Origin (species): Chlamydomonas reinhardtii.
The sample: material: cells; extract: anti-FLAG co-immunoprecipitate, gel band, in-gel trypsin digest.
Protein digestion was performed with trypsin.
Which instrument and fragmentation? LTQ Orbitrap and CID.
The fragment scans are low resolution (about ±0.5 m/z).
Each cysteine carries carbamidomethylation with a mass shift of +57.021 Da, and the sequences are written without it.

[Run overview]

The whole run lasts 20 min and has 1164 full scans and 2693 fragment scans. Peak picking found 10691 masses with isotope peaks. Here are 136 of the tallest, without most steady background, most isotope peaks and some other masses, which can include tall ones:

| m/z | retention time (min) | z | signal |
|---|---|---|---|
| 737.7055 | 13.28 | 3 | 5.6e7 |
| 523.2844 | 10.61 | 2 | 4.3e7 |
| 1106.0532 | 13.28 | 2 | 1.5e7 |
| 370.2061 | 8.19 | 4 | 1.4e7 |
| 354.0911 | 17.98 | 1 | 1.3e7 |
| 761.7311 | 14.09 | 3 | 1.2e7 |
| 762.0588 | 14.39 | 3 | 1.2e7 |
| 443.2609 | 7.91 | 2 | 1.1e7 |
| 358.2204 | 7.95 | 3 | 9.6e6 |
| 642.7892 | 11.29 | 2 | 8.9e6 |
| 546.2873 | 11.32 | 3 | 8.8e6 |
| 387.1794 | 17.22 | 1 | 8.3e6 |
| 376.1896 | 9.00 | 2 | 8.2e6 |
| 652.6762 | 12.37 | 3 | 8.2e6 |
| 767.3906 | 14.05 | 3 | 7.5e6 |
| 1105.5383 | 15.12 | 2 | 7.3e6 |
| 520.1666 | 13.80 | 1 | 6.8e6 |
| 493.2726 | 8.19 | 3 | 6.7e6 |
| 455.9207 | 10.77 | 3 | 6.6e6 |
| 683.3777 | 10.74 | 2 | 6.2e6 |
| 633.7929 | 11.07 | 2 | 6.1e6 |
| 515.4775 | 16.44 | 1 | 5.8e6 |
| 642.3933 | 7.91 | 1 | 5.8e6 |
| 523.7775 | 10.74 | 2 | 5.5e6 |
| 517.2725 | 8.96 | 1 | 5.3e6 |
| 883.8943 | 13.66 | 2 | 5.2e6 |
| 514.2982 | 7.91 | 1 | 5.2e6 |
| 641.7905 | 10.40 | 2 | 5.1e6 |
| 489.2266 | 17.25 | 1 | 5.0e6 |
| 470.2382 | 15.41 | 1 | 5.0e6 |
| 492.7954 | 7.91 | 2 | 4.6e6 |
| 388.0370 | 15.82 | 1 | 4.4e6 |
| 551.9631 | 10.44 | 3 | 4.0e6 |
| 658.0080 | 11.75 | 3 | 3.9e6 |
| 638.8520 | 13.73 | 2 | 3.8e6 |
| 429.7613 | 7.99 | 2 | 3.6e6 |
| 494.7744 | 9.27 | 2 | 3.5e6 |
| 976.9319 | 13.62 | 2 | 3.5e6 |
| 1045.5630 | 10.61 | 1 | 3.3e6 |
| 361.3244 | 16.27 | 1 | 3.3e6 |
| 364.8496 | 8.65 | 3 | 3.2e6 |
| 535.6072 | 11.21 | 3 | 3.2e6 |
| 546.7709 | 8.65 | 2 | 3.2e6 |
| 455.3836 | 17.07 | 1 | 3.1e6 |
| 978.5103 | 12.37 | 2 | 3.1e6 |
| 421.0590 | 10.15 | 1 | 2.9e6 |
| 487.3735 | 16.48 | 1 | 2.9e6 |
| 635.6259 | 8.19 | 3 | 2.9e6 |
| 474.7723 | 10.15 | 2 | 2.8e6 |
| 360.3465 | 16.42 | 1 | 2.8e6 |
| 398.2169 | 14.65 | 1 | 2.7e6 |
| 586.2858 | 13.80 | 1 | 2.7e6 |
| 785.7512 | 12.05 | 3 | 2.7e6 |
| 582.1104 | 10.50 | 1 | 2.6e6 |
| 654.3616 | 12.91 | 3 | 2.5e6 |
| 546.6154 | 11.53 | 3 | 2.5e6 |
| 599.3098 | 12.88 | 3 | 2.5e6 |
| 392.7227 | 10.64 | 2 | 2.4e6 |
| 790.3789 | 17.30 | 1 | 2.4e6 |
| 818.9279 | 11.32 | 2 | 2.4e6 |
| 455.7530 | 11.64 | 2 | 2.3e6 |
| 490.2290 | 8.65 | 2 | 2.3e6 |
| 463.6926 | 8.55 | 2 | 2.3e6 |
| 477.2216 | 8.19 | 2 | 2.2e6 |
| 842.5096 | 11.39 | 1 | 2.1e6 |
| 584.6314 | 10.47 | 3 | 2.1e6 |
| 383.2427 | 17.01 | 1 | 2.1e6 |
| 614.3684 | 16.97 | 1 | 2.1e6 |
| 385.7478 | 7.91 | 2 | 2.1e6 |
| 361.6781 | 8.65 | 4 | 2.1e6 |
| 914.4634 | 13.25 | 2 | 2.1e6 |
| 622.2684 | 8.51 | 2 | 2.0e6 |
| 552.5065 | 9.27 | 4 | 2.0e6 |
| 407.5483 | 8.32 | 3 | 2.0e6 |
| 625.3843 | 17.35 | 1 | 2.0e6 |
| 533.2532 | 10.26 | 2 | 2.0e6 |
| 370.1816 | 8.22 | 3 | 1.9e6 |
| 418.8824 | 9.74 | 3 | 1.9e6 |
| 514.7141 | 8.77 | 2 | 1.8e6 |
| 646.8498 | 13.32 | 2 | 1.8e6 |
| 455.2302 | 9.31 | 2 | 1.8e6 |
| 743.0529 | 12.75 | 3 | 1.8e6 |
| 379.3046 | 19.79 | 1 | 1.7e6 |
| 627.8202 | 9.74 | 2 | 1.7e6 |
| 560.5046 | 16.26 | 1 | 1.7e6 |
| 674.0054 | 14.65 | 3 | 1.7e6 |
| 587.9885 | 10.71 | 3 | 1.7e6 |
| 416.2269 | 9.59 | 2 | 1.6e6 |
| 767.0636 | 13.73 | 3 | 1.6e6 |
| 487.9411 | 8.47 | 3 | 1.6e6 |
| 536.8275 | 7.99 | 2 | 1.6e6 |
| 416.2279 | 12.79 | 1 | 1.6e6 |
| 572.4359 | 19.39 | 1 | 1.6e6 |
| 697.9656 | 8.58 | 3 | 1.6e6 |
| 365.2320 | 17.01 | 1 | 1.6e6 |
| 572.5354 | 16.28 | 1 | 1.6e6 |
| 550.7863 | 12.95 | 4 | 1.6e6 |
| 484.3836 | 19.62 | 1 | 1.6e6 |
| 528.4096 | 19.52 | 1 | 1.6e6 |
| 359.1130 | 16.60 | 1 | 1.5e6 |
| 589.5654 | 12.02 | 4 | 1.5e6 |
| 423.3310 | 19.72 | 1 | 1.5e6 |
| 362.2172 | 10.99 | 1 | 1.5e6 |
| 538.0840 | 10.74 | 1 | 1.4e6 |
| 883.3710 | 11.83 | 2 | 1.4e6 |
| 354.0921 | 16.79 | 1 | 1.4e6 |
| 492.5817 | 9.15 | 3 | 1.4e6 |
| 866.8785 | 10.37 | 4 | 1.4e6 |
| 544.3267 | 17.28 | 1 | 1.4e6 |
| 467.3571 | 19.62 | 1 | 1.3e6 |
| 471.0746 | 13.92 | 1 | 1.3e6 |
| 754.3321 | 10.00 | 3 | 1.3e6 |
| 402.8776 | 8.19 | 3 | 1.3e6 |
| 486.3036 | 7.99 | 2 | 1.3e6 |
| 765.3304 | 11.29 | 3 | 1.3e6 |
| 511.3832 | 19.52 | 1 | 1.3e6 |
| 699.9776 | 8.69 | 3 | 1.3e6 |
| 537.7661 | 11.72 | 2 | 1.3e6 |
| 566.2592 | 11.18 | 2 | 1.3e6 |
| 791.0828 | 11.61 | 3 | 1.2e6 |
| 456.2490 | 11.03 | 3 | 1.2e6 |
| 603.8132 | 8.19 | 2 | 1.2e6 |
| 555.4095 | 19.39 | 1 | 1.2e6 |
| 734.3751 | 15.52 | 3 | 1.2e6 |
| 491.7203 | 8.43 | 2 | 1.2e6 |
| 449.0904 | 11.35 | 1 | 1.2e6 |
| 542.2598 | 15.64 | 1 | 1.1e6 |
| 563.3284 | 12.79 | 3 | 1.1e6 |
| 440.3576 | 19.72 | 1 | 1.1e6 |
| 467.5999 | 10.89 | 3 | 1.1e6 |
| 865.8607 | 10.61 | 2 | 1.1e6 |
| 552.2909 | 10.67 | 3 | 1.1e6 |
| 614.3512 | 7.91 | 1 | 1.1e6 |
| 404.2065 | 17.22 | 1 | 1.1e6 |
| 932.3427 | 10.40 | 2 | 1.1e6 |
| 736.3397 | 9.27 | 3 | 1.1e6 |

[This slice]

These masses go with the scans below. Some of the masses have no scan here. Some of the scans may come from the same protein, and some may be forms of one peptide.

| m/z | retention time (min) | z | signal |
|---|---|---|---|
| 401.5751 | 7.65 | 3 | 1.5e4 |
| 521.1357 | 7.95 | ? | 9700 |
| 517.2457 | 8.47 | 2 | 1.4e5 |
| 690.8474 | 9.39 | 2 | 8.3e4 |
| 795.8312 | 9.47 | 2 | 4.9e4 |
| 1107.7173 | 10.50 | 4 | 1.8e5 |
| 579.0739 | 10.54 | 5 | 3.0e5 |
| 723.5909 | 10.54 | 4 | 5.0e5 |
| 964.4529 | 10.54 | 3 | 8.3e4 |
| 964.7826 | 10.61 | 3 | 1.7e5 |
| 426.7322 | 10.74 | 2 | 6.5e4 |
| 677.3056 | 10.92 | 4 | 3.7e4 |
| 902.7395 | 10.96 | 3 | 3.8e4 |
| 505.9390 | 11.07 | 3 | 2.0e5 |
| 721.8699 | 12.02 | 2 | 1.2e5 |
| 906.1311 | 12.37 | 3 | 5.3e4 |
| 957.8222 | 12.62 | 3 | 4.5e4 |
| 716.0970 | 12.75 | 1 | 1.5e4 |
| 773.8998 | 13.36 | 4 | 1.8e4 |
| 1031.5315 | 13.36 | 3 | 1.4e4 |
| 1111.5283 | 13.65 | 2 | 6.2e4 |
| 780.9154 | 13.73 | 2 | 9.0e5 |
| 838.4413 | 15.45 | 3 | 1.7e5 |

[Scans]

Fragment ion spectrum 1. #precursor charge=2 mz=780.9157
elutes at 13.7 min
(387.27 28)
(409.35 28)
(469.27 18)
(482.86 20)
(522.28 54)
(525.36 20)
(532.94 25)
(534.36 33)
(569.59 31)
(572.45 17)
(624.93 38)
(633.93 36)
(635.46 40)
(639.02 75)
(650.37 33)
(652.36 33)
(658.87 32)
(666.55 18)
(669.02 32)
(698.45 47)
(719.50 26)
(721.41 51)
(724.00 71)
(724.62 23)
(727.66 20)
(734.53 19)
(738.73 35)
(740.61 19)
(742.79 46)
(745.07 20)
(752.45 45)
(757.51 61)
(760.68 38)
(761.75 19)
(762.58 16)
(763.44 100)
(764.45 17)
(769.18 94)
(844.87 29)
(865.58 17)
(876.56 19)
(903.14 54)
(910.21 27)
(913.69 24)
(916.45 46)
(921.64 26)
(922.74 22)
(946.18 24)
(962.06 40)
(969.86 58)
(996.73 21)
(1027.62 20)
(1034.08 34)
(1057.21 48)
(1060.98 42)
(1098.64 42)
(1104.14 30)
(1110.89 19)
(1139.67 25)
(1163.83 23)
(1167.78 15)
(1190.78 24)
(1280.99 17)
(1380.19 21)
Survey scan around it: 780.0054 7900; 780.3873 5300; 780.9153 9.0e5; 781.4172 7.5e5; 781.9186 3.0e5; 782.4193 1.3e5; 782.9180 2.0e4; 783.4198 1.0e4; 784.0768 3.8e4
Peptide: unassigned

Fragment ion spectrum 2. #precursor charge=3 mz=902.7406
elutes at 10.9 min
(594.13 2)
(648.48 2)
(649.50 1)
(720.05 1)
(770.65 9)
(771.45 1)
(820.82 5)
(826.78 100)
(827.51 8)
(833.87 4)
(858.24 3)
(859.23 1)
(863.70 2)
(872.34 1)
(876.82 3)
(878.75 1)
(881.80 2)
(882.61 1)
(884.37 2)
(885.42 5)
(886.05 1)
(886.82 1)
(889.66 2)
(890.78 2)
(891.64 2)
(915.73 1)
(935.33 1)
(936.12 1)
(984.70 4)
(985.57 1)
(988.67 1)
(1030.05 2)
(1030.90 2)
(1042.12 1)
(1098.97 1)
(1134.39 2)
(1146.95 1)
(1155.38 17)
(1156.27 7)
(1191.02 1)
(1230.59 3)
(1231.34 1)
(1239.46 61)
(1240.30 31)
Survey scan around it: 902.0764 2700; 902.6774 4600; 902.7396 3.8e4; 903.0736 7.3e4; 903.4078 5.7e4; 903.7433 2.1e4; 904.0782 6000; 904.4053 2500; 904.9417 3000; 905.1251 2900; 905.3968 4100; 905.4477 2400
Peptide: TQPAPEDSKWQHDMYEDHAPAPR
Certainty: fairly high
Source protein: RRM domain-containing protein (CHLRE_10g462250v5, A0A2K3DBZ4)
Interpreted peaks: y6 at 648.48 | y6 isotope at 649.50 | y19³⁺ at 770.65 | b14²⁺ or y21³⁺ at 826.78 | y14²⁺ at 876.82 | y16²⁺ at 984.70 | y19²⁺ at 1155.38 | y21²⁺ at 1239.46

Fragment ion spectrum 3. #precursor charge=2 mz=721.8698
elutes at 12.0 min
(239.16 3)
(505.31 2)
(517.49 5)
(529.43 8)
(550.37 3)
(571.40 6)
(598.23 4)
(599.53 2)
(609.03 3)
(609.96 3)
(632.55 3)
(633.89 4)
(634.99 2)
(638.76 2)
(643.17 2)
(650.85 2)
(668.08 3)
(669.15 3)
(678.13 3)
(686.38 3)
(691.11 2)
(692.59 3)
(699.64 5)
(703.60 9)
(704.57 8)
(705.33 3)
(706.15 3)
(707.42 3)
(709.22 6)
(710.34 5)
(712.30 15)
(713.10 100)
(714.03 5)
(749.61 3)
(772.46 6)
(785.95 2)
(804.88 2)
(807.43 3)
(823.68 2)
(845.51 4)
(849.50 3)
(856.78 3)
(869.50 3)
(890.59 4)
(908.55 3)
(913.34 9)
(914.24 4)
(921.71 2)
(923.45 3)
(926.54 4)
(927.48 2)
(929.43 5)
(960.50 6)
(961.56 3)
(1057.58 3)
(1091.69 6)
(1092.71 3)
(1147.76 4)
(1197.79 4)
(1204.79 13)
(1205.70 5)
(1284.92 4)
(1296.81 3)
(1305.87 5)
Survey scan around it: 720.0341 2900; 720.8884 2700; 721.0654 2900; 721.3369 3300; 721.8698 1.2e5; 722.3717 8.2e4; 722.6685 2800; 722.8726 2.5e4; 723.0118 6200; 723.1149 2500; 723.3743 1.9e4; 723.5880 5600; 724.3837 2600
Peptide: HTIMDNVDTAVVK
Certainty: high
Source protein: Uncharacterized protein (CHLRE_09g405050v5, A0A2K3DCJ3)
Interpreted peaks: b2 at 239.16 | y5 at 517.49 | y6 at 632.55 | b6 at 712.30 | precursor-H2O²⁺ at 713.10 | y8 at 845.51 | b8-H2O at 908.55 | b8 at 926.54 | b8 isotope at 927.48 | y9 at 960.50 | y9 isotope at 961.56 | y10 at 1091.69 | y10 isotope at 1092.71 | b11 at 1197.79 | y11 at 1204.79 | y11 isotope at 1205.70 | b12 at 1296.81 | y12 at 1305.87

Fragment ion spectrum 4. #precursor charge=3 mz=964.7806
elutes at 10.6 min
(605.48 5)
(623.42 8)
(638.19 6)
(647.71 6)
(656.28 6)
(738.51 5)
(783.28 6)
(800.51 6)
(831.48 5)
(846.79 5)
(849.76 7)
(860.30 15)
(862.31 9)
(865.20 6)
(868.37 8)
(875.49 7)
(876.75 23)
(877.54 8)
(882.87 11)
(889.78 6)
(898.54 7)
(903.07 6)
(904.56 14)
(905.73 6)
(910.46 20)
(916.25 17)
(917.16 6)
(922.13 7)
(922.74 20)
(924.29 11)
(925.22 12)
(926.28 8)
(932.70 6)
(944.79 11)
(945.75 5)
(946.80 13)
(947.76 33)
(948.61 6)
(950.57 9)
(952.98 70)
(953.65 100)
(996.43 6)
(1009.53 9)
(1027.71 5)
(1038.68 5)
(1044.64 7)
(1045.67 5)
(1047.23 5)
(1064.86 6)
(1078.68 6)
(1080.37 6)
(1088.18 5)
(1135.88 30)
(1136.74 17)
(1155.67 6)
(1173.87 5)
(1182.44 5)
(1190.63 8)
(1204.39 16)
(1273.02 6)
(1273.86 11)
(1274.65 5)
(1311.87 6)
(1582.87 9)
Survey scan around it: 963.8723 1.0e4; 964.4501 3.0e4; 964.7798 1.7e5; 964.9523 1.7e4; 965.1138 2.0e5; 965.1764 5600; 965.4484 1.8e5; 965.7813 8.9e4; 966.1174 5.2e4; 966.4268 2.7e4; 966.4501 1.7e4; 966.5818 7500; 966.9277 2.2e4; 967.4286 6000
Peptide: NWVERNSYSCSVVHEGLHN[+0.9840]HHTTK
Certainty: fairly high
Interpreted peaks: y5 at 623.42 | y6 at 738.51 | b14²⁺ at 860.30 | b7-H2O at 868.37 | y7 at 875.49 | b23³⁺ or b15-NH3²⁺ at 916.25 | y16²⁺ at 922.74 | b15²⁺ at 924.29 | b16²⁺ at 952.98 | b17²⁺ at 1009.53 | b19²⁺ at 1135.88 | b20²⁺ at 1204.39

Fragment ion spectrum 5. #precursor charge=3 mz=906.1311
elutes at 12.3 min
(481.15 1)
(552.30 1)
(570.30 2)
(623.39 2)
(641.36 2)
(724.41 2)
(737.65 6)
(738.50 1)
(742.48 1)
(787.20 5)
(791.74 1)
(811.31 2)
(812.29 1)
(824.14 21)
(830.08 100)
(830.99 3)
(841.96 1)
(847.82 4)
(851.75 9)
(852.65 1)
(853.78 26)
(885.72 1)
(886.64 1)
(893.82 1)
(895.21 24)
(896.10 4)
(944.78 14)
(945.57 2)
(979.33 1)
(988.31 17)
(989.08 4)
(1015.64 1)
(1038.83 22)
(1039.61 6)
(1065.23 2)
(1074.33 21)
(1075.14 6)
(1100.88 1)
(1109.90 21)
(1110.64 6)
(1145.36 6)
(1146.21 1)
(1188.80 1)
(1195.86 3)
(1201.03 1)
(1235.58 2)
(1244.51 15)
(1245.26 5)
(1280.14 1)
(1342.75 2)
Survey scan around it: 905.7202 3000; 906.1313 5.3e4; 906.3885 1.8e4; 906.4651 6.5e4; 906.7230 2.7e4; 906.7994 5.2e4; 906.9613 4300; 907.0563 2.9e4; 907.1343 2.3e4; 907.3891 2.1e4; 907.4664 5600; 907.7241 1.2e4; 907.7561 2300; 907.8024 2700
Peptide: SAAPTAAATSVSEVPSVAGDSTTDVRLR
Certainty: fairly high
Source protein: Uncharacterized protein (CHLRE_03g196900v5, A8IWT7)
Interpreted peaks: y14²⁺ at 737.65 | y15²⁺ at 787.20 | b10-H2O at 811.31 | b10-H2O isotope at 812.29 | y25-H2O³⁺ or y25-NH3³⁺ at 824.14 | y25³⁺ at 830.08 | y16²⁺ at 851.75 | y26³⁺ at 853.78 | y17²⁺ at 895.21 | y18²⁺ at 944.78 | y19²⁺ at 988.31 | y20²⁺ at 1038.83 | y21-H2O²⁺ at 1065.23 | y21²⁺ at 1074.33 | y22²⁺ at 1109.90 | y23²⁺ at 1145.36 | y24²⁺ at 1195.86 | y25²⁺ at 1244.51

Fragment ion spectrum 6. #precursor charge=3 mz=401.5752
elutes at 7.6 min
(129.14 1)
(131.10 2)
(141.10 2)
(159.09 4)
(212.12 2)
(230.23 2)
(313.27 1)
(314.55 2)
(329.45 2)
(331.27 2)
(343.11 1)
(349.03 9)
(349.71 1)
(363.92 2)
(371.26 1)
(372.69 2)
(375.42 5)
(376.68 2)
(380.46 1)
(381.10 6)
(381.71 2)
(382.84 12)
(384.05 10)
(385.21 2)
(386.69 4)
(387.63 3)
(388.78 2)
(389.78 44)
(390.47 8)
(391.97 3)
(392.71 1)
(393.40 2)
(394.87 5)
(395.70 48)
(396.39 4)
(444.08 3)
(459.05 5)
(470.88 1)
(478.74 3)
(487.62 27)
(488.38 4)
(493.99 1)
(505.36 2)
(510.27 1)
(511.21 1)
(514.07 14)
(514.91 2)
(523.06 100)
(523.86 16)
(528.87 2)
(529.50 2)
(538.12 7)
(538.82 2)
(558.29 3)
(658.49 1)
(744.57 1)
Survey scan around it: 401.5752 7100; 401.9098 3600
Peptide: GTASTKVVKPSK
Certainty: high
Source protein: Chlorophyll a-b binding protein, chloroplastic (lhcb5, Q9FEK6)
Interpreted peaks: b2 at 159.09 | y6²⁺ at 329.45 | y10³⁺ at 349.03 | y11³⁺ at 382.84 | precursor-H2O³⁺ at 395.70 | y8²⁺ at 444.08 | y4 at 459.05 | y9²⁺ at 487.62 | y10-H2O²⁺ or y10-NH3²⁺ at 514.07 | y10²⁺ at 523.06 | y5 at 558.29

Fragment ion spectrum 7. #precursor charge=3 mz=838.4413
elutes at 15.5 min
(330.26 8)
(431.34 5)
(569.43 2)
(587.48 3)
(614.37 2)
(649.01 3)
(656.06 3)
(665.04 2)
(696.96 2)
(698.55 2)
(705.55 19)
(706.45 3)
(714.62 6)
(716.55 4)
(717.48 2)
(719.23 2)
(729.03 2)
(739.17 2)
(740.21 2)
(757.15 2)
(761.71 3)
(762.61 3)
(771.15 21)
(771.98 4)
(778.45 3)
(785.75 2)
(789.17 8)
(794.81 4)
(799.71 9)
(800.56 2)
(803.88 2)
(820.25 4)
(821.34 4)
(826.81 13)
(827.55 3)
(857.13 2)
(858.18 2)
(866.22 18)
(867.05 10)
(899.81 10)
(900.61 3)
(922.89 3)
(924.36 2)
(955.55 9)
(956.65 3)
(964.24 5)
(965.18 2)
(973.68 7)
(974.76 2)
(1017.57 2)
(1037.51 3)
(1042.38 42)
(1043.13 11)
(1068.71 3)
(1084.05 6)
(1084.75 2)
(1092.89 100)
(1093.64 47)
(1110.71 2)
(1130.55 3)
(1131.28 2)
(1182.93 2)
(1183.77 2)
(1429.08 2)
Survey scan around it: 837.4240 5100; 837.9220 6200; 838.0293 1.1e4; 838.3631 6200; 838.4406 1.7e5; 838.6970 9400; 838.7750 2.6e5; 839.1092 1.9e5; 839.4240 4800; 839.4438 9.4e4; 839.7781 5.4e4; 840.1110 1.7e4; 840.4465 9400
Peptide: HVADPFGYNLLTVLGAEERTPTL
Certainty: high
Source protein: Chlorophyll a-b binding protein, chloroplastic (lhcb5, Q9FEK6)
Interpreted peaks: y3 at 330.26 | y4 at 431.34 | y5 at 587.48 | b12²⁺ at 665.04 | y6-H2O at 698.55 | b13-H2O²⁺ at 705.55 | b13²⁺ at 714.62 | y6 at 716.55 | y6 isotope at 717.48 | y14²⁺ at 757.15 | b14²⁺ at 771.15 | b22-H2O³⁺ or b22-NH3³⁺ at 789.17 | b15²⁺ at 799.71 | y7-H2O at 827.55 | b17²⁺ at 899.81 | b18²⁺ at 964.24 | y9 at 973.68 | y9 isotope at 974.76 | b19²⁺ at 1042.38 | y10-H2O at 1068.71 | b20²⁺ at 1092.89

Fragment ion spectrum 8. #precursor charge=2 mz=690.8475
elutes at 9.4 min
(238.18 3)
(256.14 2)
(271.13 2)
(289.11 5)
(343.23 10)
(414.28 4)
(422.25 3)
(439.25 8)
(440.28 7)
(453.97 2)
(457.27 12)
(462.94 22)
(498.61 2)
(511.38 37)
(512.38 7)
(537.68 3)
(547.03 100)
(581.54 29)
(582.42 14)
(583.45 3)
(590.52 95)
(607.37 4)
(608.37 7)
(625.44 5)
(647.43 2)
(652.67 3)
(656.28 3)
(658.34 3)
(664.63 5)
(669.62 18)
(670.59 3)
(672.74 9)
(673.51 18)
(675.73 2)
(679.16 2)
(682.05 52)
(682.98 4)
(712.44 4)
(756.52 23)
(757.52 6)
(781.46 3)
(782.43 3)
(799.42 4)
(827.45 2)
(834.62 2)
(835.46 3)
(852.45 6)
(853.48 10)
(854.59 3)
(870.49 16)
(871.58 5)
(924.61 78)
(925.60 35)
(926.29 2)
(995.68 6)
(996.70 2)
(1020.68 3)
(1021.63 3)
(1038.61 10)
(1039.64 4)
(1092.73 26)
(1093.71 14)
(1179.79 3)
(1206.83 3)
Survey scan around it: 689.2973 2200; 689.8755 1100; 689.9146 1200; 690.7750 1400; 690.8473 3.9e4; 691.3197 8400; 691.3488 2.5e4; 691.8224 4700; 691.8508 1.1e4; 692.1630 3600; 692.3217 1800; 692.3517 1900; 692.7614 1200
Peptide: SNSPAPASSAPAPAR
Certainty: high
Source protein: Uncharacterized protein (CHLRE_10g436550v5, A0A2K3DA85)
Interpreted peaks: b3-H2O at 271.13 | b3 at 289.11 | y3 at 343.23 | b5-H2O at 439.25 | b5 at 457.27 | y10²⁺ at 462.94 | y5 at 511.38 | y5 isotope at 512.38 | y12²⁺ at 547.03 | y13-H2O²⁺ at 581.54 | y6 at 582.42 | y6 isotope at 583.45 | y13²⁺ at 590.52 | b7-H2O at 607.37 | b7-NH3 at 608.37 | b7 at 625.44 | y14²⁺ at 647.43 | y7 at 669.62 | y7 isotope at 670.59 | precursor-H2O²⁺ at 682.05 | b8 at 712.44 | y8 at 756.52 | y8 isotope at 757.52 | b9-H2O at 781.46 | b9-NH3 at 782.43 | b9 at 799.42 | y9 at 827.45 | b10-H2O at 852.45 | b10-NH3 at 853.48 | b10-NH3 isotope at 854.59 | b10 at 870.49 | b10 isotope at 871.58 | y10 at 924.61 | y10 isotope at 925.60 | y11 at 995.68 | y11 isotope at 996.70 | b12-H2O at 1020.68 | b12-NH3 at 1021.63 | b12 at 1038.61 | b12 isotope at 1039.64 | y12 at 1092.73 | y12 isotope at 1093.71 | y13 at 1179.79 | b14 at 1206.83

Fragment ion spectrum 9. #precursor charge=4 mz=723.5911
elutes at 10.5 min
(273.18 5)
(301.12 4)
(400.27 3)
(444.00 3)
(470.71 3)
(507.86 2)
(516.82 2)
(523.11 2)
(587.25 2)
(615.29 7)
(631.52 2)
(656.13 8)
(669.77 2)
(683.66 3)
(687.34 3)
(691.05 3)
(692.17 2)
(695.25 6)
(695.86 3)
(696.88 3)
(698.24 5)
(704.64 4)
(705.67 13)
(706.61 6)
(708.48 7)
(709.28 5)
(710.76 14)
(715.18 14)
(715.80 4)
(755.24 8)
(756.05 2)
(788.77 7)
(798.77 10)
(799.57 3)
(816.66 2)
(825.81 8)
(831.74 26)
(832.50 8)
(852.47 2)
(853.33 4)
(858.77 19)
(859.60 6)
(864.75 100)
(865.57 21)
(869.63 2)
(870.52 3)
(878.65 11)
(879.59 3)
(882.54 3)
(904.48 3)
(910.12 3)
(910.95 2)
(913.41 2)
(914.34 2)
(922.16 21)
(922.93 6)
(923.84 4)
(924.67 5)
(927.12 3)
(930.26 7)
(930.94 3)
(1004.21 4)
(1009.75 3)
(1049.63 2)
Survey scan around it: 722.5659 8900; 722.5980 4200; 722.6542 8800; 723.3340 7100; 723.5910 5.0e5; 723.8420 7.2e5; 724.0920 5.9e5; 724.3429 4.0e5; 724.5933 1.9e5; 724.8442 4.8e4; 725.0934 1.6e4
Peptide: NWVERNSYSCSVVHEGLHNHHTTK
Certainty: high
Interpreted peaks: a2 at 273.18 | b2 at 301.12 | y12²⁺ at 705.67 | y14²⁺ at 798.77 | y21³⁺ at 831.74 | y22-H2O³⁺ or y22-NH3³⁺ at 858.77 | y22³⁺ at 864.75 | y15²⁺ at 878.65 | y16²⁺ at 922.16

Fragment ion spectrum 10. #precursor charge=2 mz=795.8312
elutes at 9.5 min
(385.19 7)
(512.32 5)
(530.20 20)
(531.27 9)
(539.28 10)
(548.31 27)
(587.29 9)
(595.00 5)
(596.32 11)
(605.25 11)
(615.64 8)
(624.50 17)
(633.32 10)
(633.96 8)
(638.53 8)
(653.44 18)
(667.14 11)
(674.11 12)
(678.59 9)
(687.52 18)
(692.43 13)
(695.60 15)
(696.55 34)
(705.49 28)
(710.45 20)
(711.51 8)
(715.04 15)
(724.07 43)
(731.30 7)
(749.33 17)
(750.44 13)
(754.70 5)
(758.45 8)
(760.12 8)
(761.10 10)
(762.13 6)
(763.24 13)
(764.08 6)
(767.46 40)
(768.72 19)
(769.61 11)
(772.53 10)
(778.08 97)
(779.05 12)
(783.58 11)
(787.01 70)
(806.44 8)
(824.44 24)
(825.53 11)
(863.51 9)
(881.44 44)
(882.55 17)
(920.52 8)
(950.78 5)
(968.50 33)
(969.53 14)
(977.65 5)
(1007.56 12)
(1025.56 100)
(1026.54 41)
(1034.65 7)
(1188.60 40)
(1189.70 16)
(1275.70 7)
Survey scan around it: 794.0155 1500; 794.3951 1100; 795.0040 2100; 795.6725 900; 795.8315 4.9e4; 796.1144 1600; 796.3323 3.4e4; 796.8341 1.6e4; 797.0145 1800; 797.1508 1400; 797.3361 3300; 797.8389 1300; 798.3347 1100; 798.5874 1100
Peptide: no peptide assigned

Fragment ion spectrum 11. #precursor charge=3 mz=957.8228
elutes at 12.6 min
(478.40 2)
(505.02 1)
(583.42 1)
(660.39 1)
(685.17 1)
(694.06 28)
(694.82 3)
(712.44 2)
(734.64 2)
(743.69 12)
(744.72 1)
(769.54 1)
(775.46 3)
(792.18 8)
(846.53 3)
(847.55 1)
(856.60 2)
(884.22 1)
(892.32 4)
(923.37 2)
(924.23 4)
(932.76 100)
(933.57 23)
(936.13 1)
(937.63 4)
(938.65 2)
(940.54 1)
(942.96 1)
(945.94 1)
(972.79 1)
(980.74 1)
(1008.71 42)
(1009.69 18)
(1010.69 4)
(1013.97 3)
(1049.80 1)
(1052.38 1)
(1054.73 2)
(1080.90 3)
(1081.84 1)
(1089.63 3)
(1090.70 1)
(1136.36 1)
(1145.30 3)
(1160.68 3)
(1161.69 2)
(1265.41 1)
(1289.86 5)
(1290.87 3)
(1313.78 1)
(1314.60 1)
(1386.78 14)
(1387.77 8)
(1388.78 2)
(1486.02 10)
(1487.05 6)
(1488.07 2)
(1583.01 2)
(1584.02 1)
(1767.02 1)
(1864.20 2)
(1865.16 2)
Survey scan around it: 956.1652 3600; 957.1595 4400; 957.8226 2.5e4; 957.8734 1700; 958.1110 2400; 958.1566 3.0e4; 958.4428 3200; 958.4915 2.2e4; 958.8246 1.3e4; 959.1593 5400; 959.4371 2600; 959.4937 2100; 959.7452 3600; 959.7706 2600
Peptide: LRVTIEGPAAPPSPVPEANEADDEAVAR
Certainty: high
Source protein: Uncharacterized protein (CHLRE_03g196900v5, A8IWT7)
Interpreted peaks: b14²⁺ or y13²⁺ at 694.06 | b6 at 712.44 | b15²⁺ or y14²⁺ at 743.69 | b7 at 769.54 | y7 at 775.46 | y15²⁺ or b16²⁺ at 792.18 | y8 at 846.53 | y8 isotope at 847.55 | b18²⁺ at 892.32 | y18²⁺ at 932.76 | b9 at 937.63 | b9 isotope at 938.65 | b10 at 1008.71 | b10 isotope at 1009.69 | b20²⁺ at 1013.97 | y22²⁺ at 1080.90 | y10 at 1089.63 | y10 isotope at 1090.70 | y23²⁺ at 1145.30 | y11 at 1160.68 | y11 isotope at 1161.69 | b13 at 1289.86 | b13 isotope at 1290.87 | y13 at 1386.78 | y13 isotope at 1387.77 | b15 at 1486.02 | b15 isotope at 1487.05

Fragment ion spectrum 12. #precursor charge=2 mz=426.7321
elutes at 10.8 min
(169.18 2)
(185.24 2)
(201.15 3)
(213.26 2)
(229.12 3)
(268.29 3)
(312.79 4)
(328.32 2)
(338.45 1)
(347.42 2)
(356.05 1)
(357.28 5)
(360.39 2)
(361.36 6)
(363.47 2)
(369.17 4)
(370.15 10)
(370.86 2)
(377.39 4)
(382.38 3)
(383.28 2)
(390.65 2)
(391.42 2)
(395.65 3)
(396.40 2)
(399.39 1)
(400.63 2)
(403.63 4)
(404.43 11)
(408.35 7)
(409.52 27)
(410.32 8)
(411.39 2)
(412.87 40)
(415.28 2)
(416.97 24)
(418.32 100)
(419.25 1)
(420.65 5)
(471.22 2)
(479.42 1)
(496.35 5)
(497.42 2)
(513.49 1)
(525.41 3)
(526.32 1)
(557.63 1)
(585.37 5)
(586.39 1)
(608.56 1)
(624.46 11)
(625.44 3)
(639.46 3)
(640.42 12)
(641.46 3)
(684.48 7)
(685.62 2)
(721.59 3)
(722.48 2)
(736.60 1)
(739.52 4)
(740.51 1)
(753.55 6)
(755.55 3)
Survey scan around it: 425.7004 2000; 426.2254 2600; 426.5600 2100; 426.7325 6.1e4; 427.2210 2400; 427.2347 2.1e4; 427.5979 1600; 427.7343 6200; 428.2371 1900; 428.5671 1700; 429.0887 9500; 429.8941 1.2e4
Peptide: DIKSAYR
Certainty: medium
Source protein: Chloroplast DnaJ-like protein 2 (CDJ2, Q66YD1), if the peptide is right
Interpreted peaks: a2 at 201.15 | b2 at 229.12 | b3 at 357.28 | y3 at 409.52 | y4 at 496.35 | y5 at 624.46 | y5 isotope at 625.44

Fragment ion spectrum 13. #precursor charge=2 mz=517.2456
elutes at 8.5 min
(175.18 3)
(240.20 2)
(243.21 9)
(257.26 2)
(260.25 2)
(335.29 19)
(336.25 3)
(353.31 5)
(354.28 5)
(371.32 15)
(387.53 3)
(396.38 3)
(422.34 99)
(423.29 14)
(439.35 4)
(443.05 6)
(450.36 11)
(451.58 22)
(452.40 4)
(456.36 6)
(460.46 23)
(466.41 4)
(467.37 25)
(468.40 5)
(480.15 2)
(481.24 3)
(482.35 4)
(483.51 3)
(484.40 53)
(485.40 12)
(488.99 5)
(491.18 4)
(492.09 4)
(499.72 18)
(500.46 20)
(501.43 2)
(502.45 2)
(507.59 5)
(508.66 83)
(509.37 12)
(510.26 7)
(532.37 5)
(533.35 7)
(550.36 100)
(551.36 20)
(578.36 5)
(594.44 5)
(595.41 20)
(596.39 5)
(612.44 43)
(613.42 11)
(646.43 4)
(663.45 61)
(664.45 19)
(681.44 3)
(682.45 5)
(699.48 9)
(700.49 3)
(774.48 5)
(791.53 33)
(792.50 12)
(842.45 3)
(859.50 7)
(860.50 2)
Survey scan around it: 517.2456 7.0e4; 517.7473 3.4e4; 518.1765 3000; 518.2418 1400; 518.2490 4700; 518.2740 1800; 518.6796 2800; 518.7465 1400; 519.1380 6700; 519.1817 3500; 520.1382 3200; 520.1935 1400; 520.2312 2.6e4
Peptide: GGQQLQSCR
Certainty: high
Source protein: Uncharacterized protein (CHLRE_09g405050v5, A0A2K3DCJ3)
Interpreted peaks: y1 at 175.18 | b3 at 243.21 | y2 at 335.29 | b4-H2O at 353.31 | b4 at 371.32 | y3 at 422.34 | y3 isotope at 423.29 | y7-H2O²⁺ at 451.58 | a5 at 456.36 | y7²⁺ at 460.46 | b5-H2O at 466.41 | b5-NH3 at 467.37 | b5-NH3 isotope at 468.40 | b5 at 484.40 | b5 isotope at 485.40 | precursor-H2O²⁺ at 508.66 | y4-H2O at 532.37 | y4-NH3 at 533.35 | y4 at 550.36 | y4 isotope at 551.36 | b6-H2O at 594.44 | b6-NH3 at 595.41 | b6-NH3 isotope at 596.39 | b6 at 612.44 | b6 isotope at 613.42 | y5-NH3 at 646.43 | y5 at 663.45 | y5 isotope at 664.45 | b7-H2O at 681.44 | b7-NH3 at 682.45 | b7 at 699.48 | b7 isotope at 700.49 | y6-NH3 at 774.48 | y6 at 791.53 | y6 isotope at 792.50 | b8-NH3 at 842.45 | b8 at 859.50 | b8 isotope at 860.50

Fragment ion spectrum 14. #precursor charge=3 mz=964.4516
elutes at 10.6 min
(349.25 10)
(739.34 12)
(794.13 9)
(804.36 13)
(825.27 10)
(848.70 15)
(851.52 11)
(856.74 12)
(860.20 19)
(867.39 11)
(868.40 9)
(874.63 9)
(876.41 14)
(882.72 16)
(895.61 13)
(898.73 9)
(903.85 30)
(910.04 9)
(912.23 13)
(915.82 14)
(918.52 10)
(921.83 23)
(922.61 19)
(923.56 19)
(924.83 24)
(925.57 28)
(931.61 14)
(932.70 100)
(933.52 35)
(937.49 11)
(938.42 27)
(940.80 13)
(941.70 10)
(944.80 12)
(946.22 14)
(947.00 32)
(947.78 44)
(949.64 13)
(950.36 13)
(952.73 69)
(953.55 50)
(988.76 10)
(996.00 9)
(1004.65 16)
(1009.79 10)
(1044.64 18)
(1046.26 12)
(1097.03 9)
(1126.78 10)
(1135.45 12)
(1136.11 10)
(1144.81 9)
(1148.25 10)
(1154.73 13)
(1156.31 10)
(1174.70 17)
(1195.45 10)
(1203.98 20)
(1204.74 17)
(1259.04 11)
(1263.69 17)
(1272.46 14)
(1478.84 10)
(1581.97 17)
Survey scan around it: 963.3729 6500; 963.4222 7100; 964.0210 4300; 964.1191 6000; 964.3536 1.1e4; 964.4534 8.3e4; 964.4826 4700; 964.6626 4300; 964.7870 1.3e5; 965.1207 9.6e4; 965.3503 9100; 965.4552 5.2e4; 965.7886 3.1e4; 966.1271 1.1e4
Relative to scan 4, this peptide measures about 0.99 Da lighter. The peaks in common include scan 4's b14²⁺, b16²⁺, b17²⁺, b19²⁺ and b20²⁺.
Peptide: NWVERNSYSCSVVHEGLHNHHTTK
Certainty: fairly high
Interpreted peaks: y3 at 349.25 | b21³⁺ at 848.70 | b14²⁺ at 860.20 | y7 at 874.63 | y16²⁺ at 921.83 | b15²⁺ at 924.83 | b16²⁺ at 952.73 | b17²⁺ at 1009.79 | y9 at 1044.64 | b19²⁺ at 1135.45 | b20²⁺ at 1203.98 | b21²⁺ at 1272.46

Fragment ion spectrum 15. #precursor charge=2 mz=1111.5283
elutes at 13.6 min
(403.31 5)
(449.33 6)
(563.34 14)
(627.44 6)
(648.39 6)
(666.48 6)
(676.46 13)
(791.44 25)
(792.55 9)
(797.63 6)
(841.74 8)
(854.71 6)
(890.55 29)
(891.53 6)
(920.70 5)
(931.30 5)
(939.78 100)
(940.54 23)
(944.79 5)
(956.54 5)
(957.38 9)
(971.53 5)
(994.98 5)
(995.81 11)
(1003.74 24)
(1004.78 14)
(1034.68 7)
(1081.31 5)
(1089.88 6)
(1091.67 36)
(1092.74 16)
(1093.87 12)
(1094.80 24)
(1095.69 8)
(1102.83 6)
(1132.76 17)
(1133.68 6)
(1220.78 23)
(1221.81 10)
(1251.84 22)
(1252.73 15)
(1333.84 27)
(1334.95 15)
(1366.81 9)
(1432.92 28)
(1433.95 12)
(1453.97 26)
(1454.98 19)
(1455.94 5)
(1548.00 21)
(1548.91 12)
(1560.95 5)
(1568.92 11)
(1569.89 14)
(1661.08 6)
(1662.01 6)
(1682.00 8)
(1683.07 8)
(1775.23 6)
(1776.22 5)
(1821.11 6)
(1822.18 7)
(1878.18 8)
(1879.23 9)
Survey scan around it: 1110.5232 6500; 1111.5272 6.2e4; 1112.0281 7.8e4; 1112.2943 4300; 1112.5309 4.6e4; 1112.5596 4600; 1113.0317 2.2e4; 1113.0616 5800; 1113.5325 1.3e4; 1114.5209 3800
Peptide: NTEPVLDSDGSYFMYSKLR
Certainty: high
Interpreted peaks: y5-H2O at 648.39 | y5 at 666.48 | y6 at 797.63 | y14²⁺ at 841.74 | y16²⁺ at 939.78 | b9 at 971.53 | y17-H2O²⁺ at 994.98 | y10 at 1251.84 | y10 isotope at 1252.73 | y11 at 1366.81 | y12 at 1453.97 | y12 isotope at 1454.98 | y13 at 1568.92

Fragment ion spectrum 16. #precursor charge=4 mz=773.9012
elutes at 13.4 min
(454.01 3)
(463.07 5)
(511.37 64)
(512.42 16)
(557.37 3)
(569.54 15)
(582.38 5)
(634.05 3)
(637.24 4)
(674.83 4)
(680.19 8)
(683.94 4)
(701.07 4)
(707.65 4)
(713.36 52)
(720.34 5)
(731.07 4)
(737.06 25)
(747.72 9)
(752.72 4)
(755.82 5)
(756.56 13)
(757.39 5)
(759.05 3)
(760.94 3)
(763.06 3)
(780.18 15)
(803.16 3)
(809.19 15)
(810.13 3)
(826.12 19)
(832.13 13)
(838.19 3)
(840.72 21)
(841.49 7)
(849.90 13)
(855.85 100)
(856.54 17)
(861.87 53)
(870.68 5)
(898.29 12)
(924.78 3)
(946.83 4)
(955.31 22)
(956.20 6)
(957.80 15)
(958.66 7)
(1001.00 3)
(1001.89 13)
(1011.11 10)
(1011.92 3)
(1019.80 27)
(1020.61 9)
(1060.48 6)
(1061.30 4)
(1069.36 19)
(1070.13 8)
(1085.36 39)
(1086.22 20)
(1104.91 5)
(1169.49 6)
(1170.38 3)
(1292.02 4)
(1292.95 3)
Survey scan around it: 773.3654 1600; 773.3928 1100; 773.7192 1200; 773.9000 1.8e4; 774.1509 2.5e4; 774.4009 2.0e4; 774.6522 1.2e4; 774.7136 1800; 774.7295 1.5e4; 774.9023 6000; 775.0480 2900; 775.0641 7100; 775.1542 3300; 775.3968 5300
Peptide: SALPSNWKQELESLRSSSPAPASSAPAPAR
Certainty: fairly high
Source protein: Uncharacterized protein (CHLRE_10g436550v5, A0A2K3DA85)
Interpreted peaks: y5 at 511.37 | y5 isotope at 512.42 | y6 at 582.38 | y8 or b7 at 756.56 | y23³⁺ or b22³⁺ at 780.18 | b23³⁺ at 809.19 | y18²⁺ at 855.85 | a8 at 856.54 | b25³⁺ or b15-H2O²⁺ at 861.87 | b15²⁺ at 870.68 | y10 at 924.78 | b17²⁺ at 957.80 | b20²⁺ at 1085.36 | b25²⁺ at 1292.02

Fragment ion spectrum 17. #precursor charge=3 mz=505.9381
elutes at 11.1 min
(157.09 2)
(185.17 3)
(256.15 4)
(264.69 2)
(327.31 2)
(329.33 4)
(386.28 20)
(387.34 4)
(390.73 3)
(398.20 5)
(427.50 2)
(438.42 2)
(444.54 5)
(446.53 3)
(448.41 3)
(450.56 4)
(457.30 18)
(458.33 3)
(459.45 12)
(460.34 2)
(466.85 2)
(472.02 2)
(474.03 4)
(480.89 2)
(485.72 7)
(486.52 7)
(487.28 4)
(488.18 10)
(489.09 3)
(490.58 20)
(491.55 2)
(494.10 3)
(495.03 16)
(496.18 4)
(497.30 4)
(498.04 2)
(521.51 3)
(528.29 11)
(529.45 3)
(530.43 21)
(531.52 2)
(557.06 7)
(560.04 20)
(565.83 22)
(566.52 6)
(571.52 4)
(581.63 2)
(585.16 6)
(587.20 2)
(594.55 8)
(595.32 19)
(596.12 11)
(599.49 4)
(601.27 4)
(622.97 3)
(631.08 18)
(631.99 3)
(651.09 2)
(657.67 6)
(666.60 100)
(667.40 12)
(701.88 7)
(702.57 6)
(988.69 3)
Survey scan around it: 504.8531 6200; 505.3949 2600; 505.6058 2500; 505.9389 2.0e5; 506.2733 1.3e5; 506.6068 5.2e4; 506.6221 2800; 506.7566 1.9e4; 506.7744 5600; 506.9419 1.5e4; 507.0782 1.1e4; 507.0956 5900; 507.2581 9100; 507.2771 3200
Peptide: LAAAAFRDTAAAGGPR
Certainty: high
Source protein: RRM domain-containing protein (CHLRE_10g462250v5, A0A2K3DBZ4)
Interpreted peaks: b2 at 185.17 | b3 at 256.15 | b4 at 327.31 | y3 at 329.33 | y4 at 386.28 | y4 isotope at 387.34 | b5 at 398.20 | y5 at 457.30 | y5 isotope at 458.33 | b9²⁺ at 459.45 | b10²⁺ at 495.03 | y6 at 528.29 | y6 isotope at 529.45 | b11²⁺ at 530.43 | y11²⁺ at 560.04 | b12²⁺ at 565.83 | y12²⁺ at 595.32 | y7 at 599.49 | b14²⁺ at 622.97 | y13²⁺ at 631.08 | y14²⁺ at 666.60 | y15²⁺ at 701.88 | b10 at 988.69

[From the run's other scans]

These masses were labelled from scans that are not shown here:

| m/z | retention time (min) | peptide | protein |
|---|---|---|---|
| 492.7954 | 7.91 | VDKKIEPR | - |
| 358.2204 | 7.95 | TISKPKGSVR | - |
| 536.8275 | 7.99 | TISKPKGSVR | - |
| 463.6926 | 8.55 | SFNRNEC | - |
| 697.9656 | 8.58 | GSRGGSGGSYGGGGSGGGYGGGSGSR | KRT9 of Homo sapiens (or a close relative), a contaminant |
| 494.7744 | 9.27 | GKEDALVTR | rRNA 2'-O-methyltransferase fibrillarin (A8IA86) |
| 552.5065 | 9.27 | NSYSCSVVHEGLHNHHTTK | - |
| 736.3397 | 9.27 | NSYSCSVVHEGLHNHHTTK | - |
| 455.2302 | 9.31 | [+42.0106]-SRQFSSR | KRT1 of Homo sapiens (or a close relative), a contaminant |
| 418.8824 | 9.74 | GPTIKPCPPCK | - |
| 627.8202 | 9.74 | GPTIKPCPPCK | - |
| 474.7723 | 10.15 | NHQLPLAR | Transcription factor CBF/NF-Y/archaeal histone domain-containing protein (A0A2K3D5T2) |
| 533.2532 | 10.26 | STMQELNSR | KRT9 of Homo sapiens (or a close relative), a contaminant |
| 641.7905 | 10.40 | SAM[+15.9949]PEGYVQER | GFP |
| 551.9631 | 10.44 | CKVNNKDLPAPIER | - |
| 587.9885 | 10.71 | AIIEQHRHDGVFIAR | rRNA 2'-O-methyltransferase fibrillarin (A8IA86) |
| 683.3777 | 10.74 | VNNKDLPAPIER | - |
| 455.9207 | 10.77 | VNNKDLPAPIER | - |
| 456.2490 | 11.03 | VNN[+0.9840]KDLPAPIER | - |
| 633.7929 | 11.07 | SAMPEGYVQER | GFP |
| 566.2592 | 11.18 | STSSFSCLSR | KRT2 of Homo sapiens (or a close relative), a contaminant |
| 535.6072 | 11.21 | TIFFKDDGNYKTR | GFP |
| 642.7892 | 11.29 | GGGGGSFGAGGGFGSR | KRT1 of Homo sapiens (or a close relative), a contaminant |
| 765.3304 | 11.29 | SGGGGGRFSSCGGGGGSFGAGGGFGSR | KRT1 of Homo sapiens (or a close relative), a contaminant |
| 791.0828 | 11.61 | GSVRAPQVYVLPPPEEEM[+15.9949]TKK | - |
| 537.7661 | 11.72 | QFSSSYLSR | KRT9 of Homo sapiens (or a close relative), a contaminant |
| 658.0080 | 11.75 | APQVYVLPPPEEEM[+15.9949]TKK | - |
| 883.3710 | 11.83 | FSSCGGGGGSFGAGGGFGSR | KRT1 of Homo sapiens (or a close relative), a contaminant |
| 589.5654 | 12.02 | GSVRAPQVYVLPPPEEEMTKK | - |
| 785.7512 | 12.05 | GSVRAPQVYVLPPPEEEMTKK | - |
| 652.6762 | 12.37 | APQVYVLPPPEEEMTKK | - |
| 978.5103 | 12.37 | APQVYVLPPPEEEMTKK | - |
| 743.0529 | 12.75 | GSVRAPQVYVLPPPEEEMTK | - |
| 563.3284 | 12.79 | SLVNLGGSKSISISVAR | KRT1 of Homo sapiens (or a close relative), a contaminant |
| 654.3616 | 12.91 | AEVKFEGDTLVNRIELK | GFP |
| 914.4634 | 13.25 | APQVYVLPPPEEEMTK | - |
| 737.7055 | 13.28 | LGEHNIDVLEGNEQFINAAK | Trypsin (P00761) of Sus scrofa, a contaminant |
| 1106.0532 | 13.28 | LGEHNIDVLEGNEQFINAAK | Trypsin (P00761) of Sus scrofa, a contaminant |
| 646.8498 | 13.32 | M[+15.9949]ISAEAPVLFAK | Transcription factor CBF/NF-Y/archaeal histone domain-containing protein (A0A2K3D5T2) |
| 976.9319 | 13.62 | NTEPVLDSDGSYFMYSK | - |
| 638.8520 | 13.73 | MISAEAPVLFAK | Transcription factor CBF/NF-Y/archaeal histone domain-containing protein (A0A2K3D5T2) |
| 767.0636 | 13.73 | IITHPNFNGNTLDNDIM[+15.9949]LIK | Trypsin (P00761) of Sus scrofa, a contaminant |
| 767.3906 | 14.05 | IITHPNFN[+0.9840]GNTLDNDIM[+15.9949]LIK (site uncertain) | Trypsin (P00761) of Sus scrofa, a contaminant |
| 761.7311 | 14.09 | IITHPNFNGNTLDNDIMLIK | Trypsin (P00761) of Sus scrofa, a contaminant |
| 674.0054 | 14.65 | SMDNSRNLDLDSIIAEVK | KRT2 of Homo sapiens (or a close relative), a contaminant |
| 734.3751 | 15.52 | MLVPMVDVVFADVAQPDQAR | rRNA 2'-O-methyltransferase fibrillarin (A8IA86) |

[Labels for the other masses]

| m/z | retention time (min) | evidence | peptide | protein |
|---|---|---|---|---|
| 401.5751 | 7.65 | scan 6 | GTASTKVVKPSK | lhcb5 |
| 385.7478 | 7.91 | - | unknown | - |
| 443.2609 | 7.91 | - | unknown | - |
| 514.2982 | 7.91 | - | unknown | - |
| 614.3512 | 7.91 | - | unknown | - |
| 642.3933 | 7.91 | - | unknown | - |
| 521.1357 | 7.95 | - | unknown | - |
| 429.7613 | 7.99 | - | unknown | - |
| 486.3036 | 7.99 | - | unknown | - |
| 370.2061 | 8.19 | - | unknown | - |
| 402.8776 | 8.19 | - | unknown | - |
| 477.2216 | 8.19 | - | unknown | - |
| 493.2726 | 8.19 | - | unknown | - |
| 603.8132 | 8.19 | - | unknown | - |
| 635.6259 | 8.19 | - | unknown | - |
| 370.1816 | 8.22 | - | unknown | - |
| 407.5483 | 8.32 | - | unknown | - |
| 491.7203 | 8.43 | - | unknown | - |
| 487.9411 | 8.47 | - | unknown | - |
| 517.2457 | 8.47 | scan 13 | GGQQLQSCR | Uncharacterized protein (A0A2K3DCJ3) |
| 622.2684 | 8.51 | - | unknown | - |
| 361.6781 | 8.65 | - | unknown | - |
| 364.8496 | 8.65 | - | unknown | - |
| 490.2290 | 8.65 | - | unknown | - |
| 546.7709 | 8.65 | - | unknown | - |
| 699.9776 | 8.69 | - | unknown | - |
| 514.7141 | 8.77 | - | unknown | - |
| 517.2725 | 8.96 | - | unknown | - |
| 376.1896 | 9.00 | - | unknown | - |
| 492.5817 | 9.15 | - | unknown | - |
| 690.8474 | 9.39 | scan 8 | SNSPAPASSAPAPAR | Uncharacterized protein (A0A2K3DA85) |
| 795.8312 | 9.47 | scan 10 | unknown | - |
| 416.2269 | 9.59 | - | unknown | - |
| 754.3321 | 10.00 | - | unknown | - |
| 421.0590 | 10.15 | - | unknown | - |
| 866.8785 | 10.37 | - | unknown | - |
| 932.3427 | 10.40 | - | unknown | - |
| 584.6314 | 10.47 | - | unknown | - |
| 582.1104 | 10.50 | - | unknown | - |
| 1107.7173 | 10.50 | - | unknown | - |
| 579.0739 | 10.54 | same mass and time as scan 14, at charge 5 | NWVERNSYSCSVVHEGLHNHHTTK | - |
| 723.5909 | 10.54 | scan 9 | NWVERNSYSCSVVHEGLHNHHTTK | - |
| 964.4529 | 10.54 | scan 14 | NWVERNSYSCSVVHEGLHNHHTTK | - |
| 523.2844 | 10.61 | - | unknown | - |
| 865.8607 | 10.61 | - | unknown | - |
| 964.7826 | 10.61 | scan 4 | NWVERNSYSCSVVHEGLHN[+0.9840]HHTTK | - |
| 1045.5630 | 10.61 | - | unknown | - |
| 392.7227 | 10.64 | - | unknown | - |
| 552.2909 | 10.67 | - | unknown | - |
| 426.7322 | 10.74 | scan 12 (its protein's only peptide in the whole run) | DIKSAYR (uncertain) | CDJ2, if the peptide is right (rests on one peptide) |
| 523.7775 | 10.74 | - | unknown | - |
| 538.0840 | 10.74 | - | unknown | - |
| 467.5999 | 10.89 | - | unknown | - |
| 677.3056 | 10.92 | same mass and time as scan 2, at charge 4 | TQPAPEDSKWQHDMYEDHAPAPR | RRM domain-containing protein (A0A2K3DBZ4) |
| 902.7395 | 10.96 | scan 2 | TQPAPEDSKWQHDMYEDHAPAPR | RRM domain-containing protein (A0A2K3DBZ4) |
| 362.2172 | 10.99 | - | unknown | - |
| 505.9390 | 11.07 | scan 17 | LAAAAFRDTAAAGGPR | RRM domain-containing protein (A0A2K3DBZ4) |
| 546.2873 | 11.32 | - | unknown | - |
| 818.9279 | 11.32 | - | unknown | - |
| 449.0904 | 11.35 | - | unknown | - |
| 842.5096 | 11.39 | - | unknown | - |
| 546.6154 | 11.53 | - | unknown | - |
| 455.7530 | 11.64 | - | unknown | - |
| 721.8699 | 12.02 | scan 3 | HTIMDNVDTAVVK | Uncharacterized protein (A0A2K3DCJ3) |
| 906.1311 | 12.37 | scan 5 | SAAPTAAATSVSEVPSVAGDSTTDVRLR | Uncharacterized protein (A8IWT7) |
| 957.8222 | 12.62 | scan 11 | LRVTIEGPAAPPSPVPEANEADDEAVAR | Uncharacterized protein (A8IWT7) |
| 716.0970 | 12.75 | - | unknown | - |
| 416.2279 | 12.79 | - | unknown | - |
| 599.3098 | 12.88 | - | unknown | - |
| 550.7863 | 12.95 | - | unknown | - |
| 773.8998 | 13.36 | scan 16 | SALPSNWKQELESLRSSSPAPASSAPAPAR | Uncharacterized protein (A0A2K3DA85) |
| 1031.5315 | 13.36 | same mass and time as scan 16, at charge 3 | SALPSNWKQELESLRSSSPAPASSAPAPAR | Uncharacterized protein (A0A2K3DA85) |
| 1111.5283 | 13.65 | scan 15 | NTEPVLDSDGSYFMYSKLR | - |
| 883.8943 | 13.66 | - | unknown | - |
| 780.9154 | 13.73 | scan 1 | unknown | - |
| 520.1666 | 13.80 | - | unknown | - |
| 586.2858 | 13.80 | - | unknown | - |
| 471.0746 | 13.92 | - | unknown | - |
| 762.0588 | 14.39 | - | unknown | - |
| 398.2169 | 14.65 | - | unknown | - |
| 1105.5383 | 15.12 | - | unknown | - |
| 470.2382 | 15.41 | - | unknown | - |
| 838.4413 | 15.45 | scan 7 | HVADPFGYNLLTVLGAEERTPTL | lhcb5 |
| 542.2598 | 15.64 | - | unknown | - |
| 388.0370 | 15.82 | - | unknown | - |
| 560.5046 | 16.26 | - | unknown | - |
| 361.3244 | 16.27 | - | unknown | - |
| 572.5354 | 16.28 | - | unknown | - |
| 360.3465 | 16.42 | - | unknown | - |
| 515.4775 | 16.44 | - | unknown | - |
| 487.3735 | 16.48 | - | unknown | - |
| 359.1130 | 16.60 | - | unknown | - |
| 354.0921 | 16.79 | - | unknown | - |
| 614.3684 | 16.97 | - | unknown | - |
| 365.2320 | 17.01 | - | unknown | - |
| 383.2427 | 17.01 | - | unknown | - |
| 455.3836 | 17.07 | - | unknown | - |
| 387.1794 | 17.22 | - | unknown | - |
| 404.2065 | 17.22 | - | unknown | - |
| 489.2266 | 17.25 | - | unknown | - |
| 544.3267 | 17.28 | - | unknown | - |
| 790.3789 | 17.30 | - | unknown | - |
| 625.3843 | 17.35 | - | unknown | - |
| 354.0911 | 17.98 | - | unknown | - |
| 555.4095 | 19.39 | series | probably an ethoxylated polymer, in a series with steps of C2H4O | - |
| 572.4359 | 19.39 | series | probably an ethoxylated polymer, in a series with steps of C2H4O | - |
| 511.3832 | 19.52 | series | probably an ethoxylated polymer, in a series with steps of C2H4O | - |
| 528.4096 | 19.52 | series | probably an ethoxylated polymer, in a series with steps of C2H4O | - |
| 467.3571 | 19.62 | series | probably an ethoxylated polymer, in a series with steps of C2H4O | - |
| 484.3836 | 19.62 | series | probably an ethoxylated polymer, in a series with steps of C2H4O | - |
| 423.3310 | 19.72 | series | probably an ethoxylated polymer, in a series with steps of C2H4O | - |
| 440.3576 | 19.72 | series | probably an ethoxylated polymer, in a series with steps of C2H4O | - |
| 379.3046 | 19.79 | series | probably an ethoxylated polymer, in a series with steps of C2H4O | - |

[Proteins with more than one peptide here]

- Scans 2 and 17: 2 peptides of RRM domain-containing protein (CHLRE_10g462250v5, A0A2K3DBZ4). These scans cover residues 140-162 and 290-305 of its 337 residues.
- Scans 3 and 13: 2 peptides of Uncharacterized protein (CHLRE_09g405050v5, A0A2K3DCJ3). These scans cover residues 82-94 and 129-137 of its 269 residues.
- Scans 5 and 11: 2 peptides of Uncharacterized protein (CHLRE_03g196900v5, A8IWT7). These scans cover residues 121-176 of its 257 residues.
- Scans 6 and 7: 2 peptides of Chlorophyll a-b binding protein, chloroplastic (lhcb5, Q9FEK6). These scans cover residues 19-30 and 267-289 of its 289 residues.
- Scans 8 and 16: 2 peptides of Uncharacterized protein (CHLRE_10g436550v5, A0A2K3DA85). These scans cover residues 120-149 and 256-270 of its 317 residues.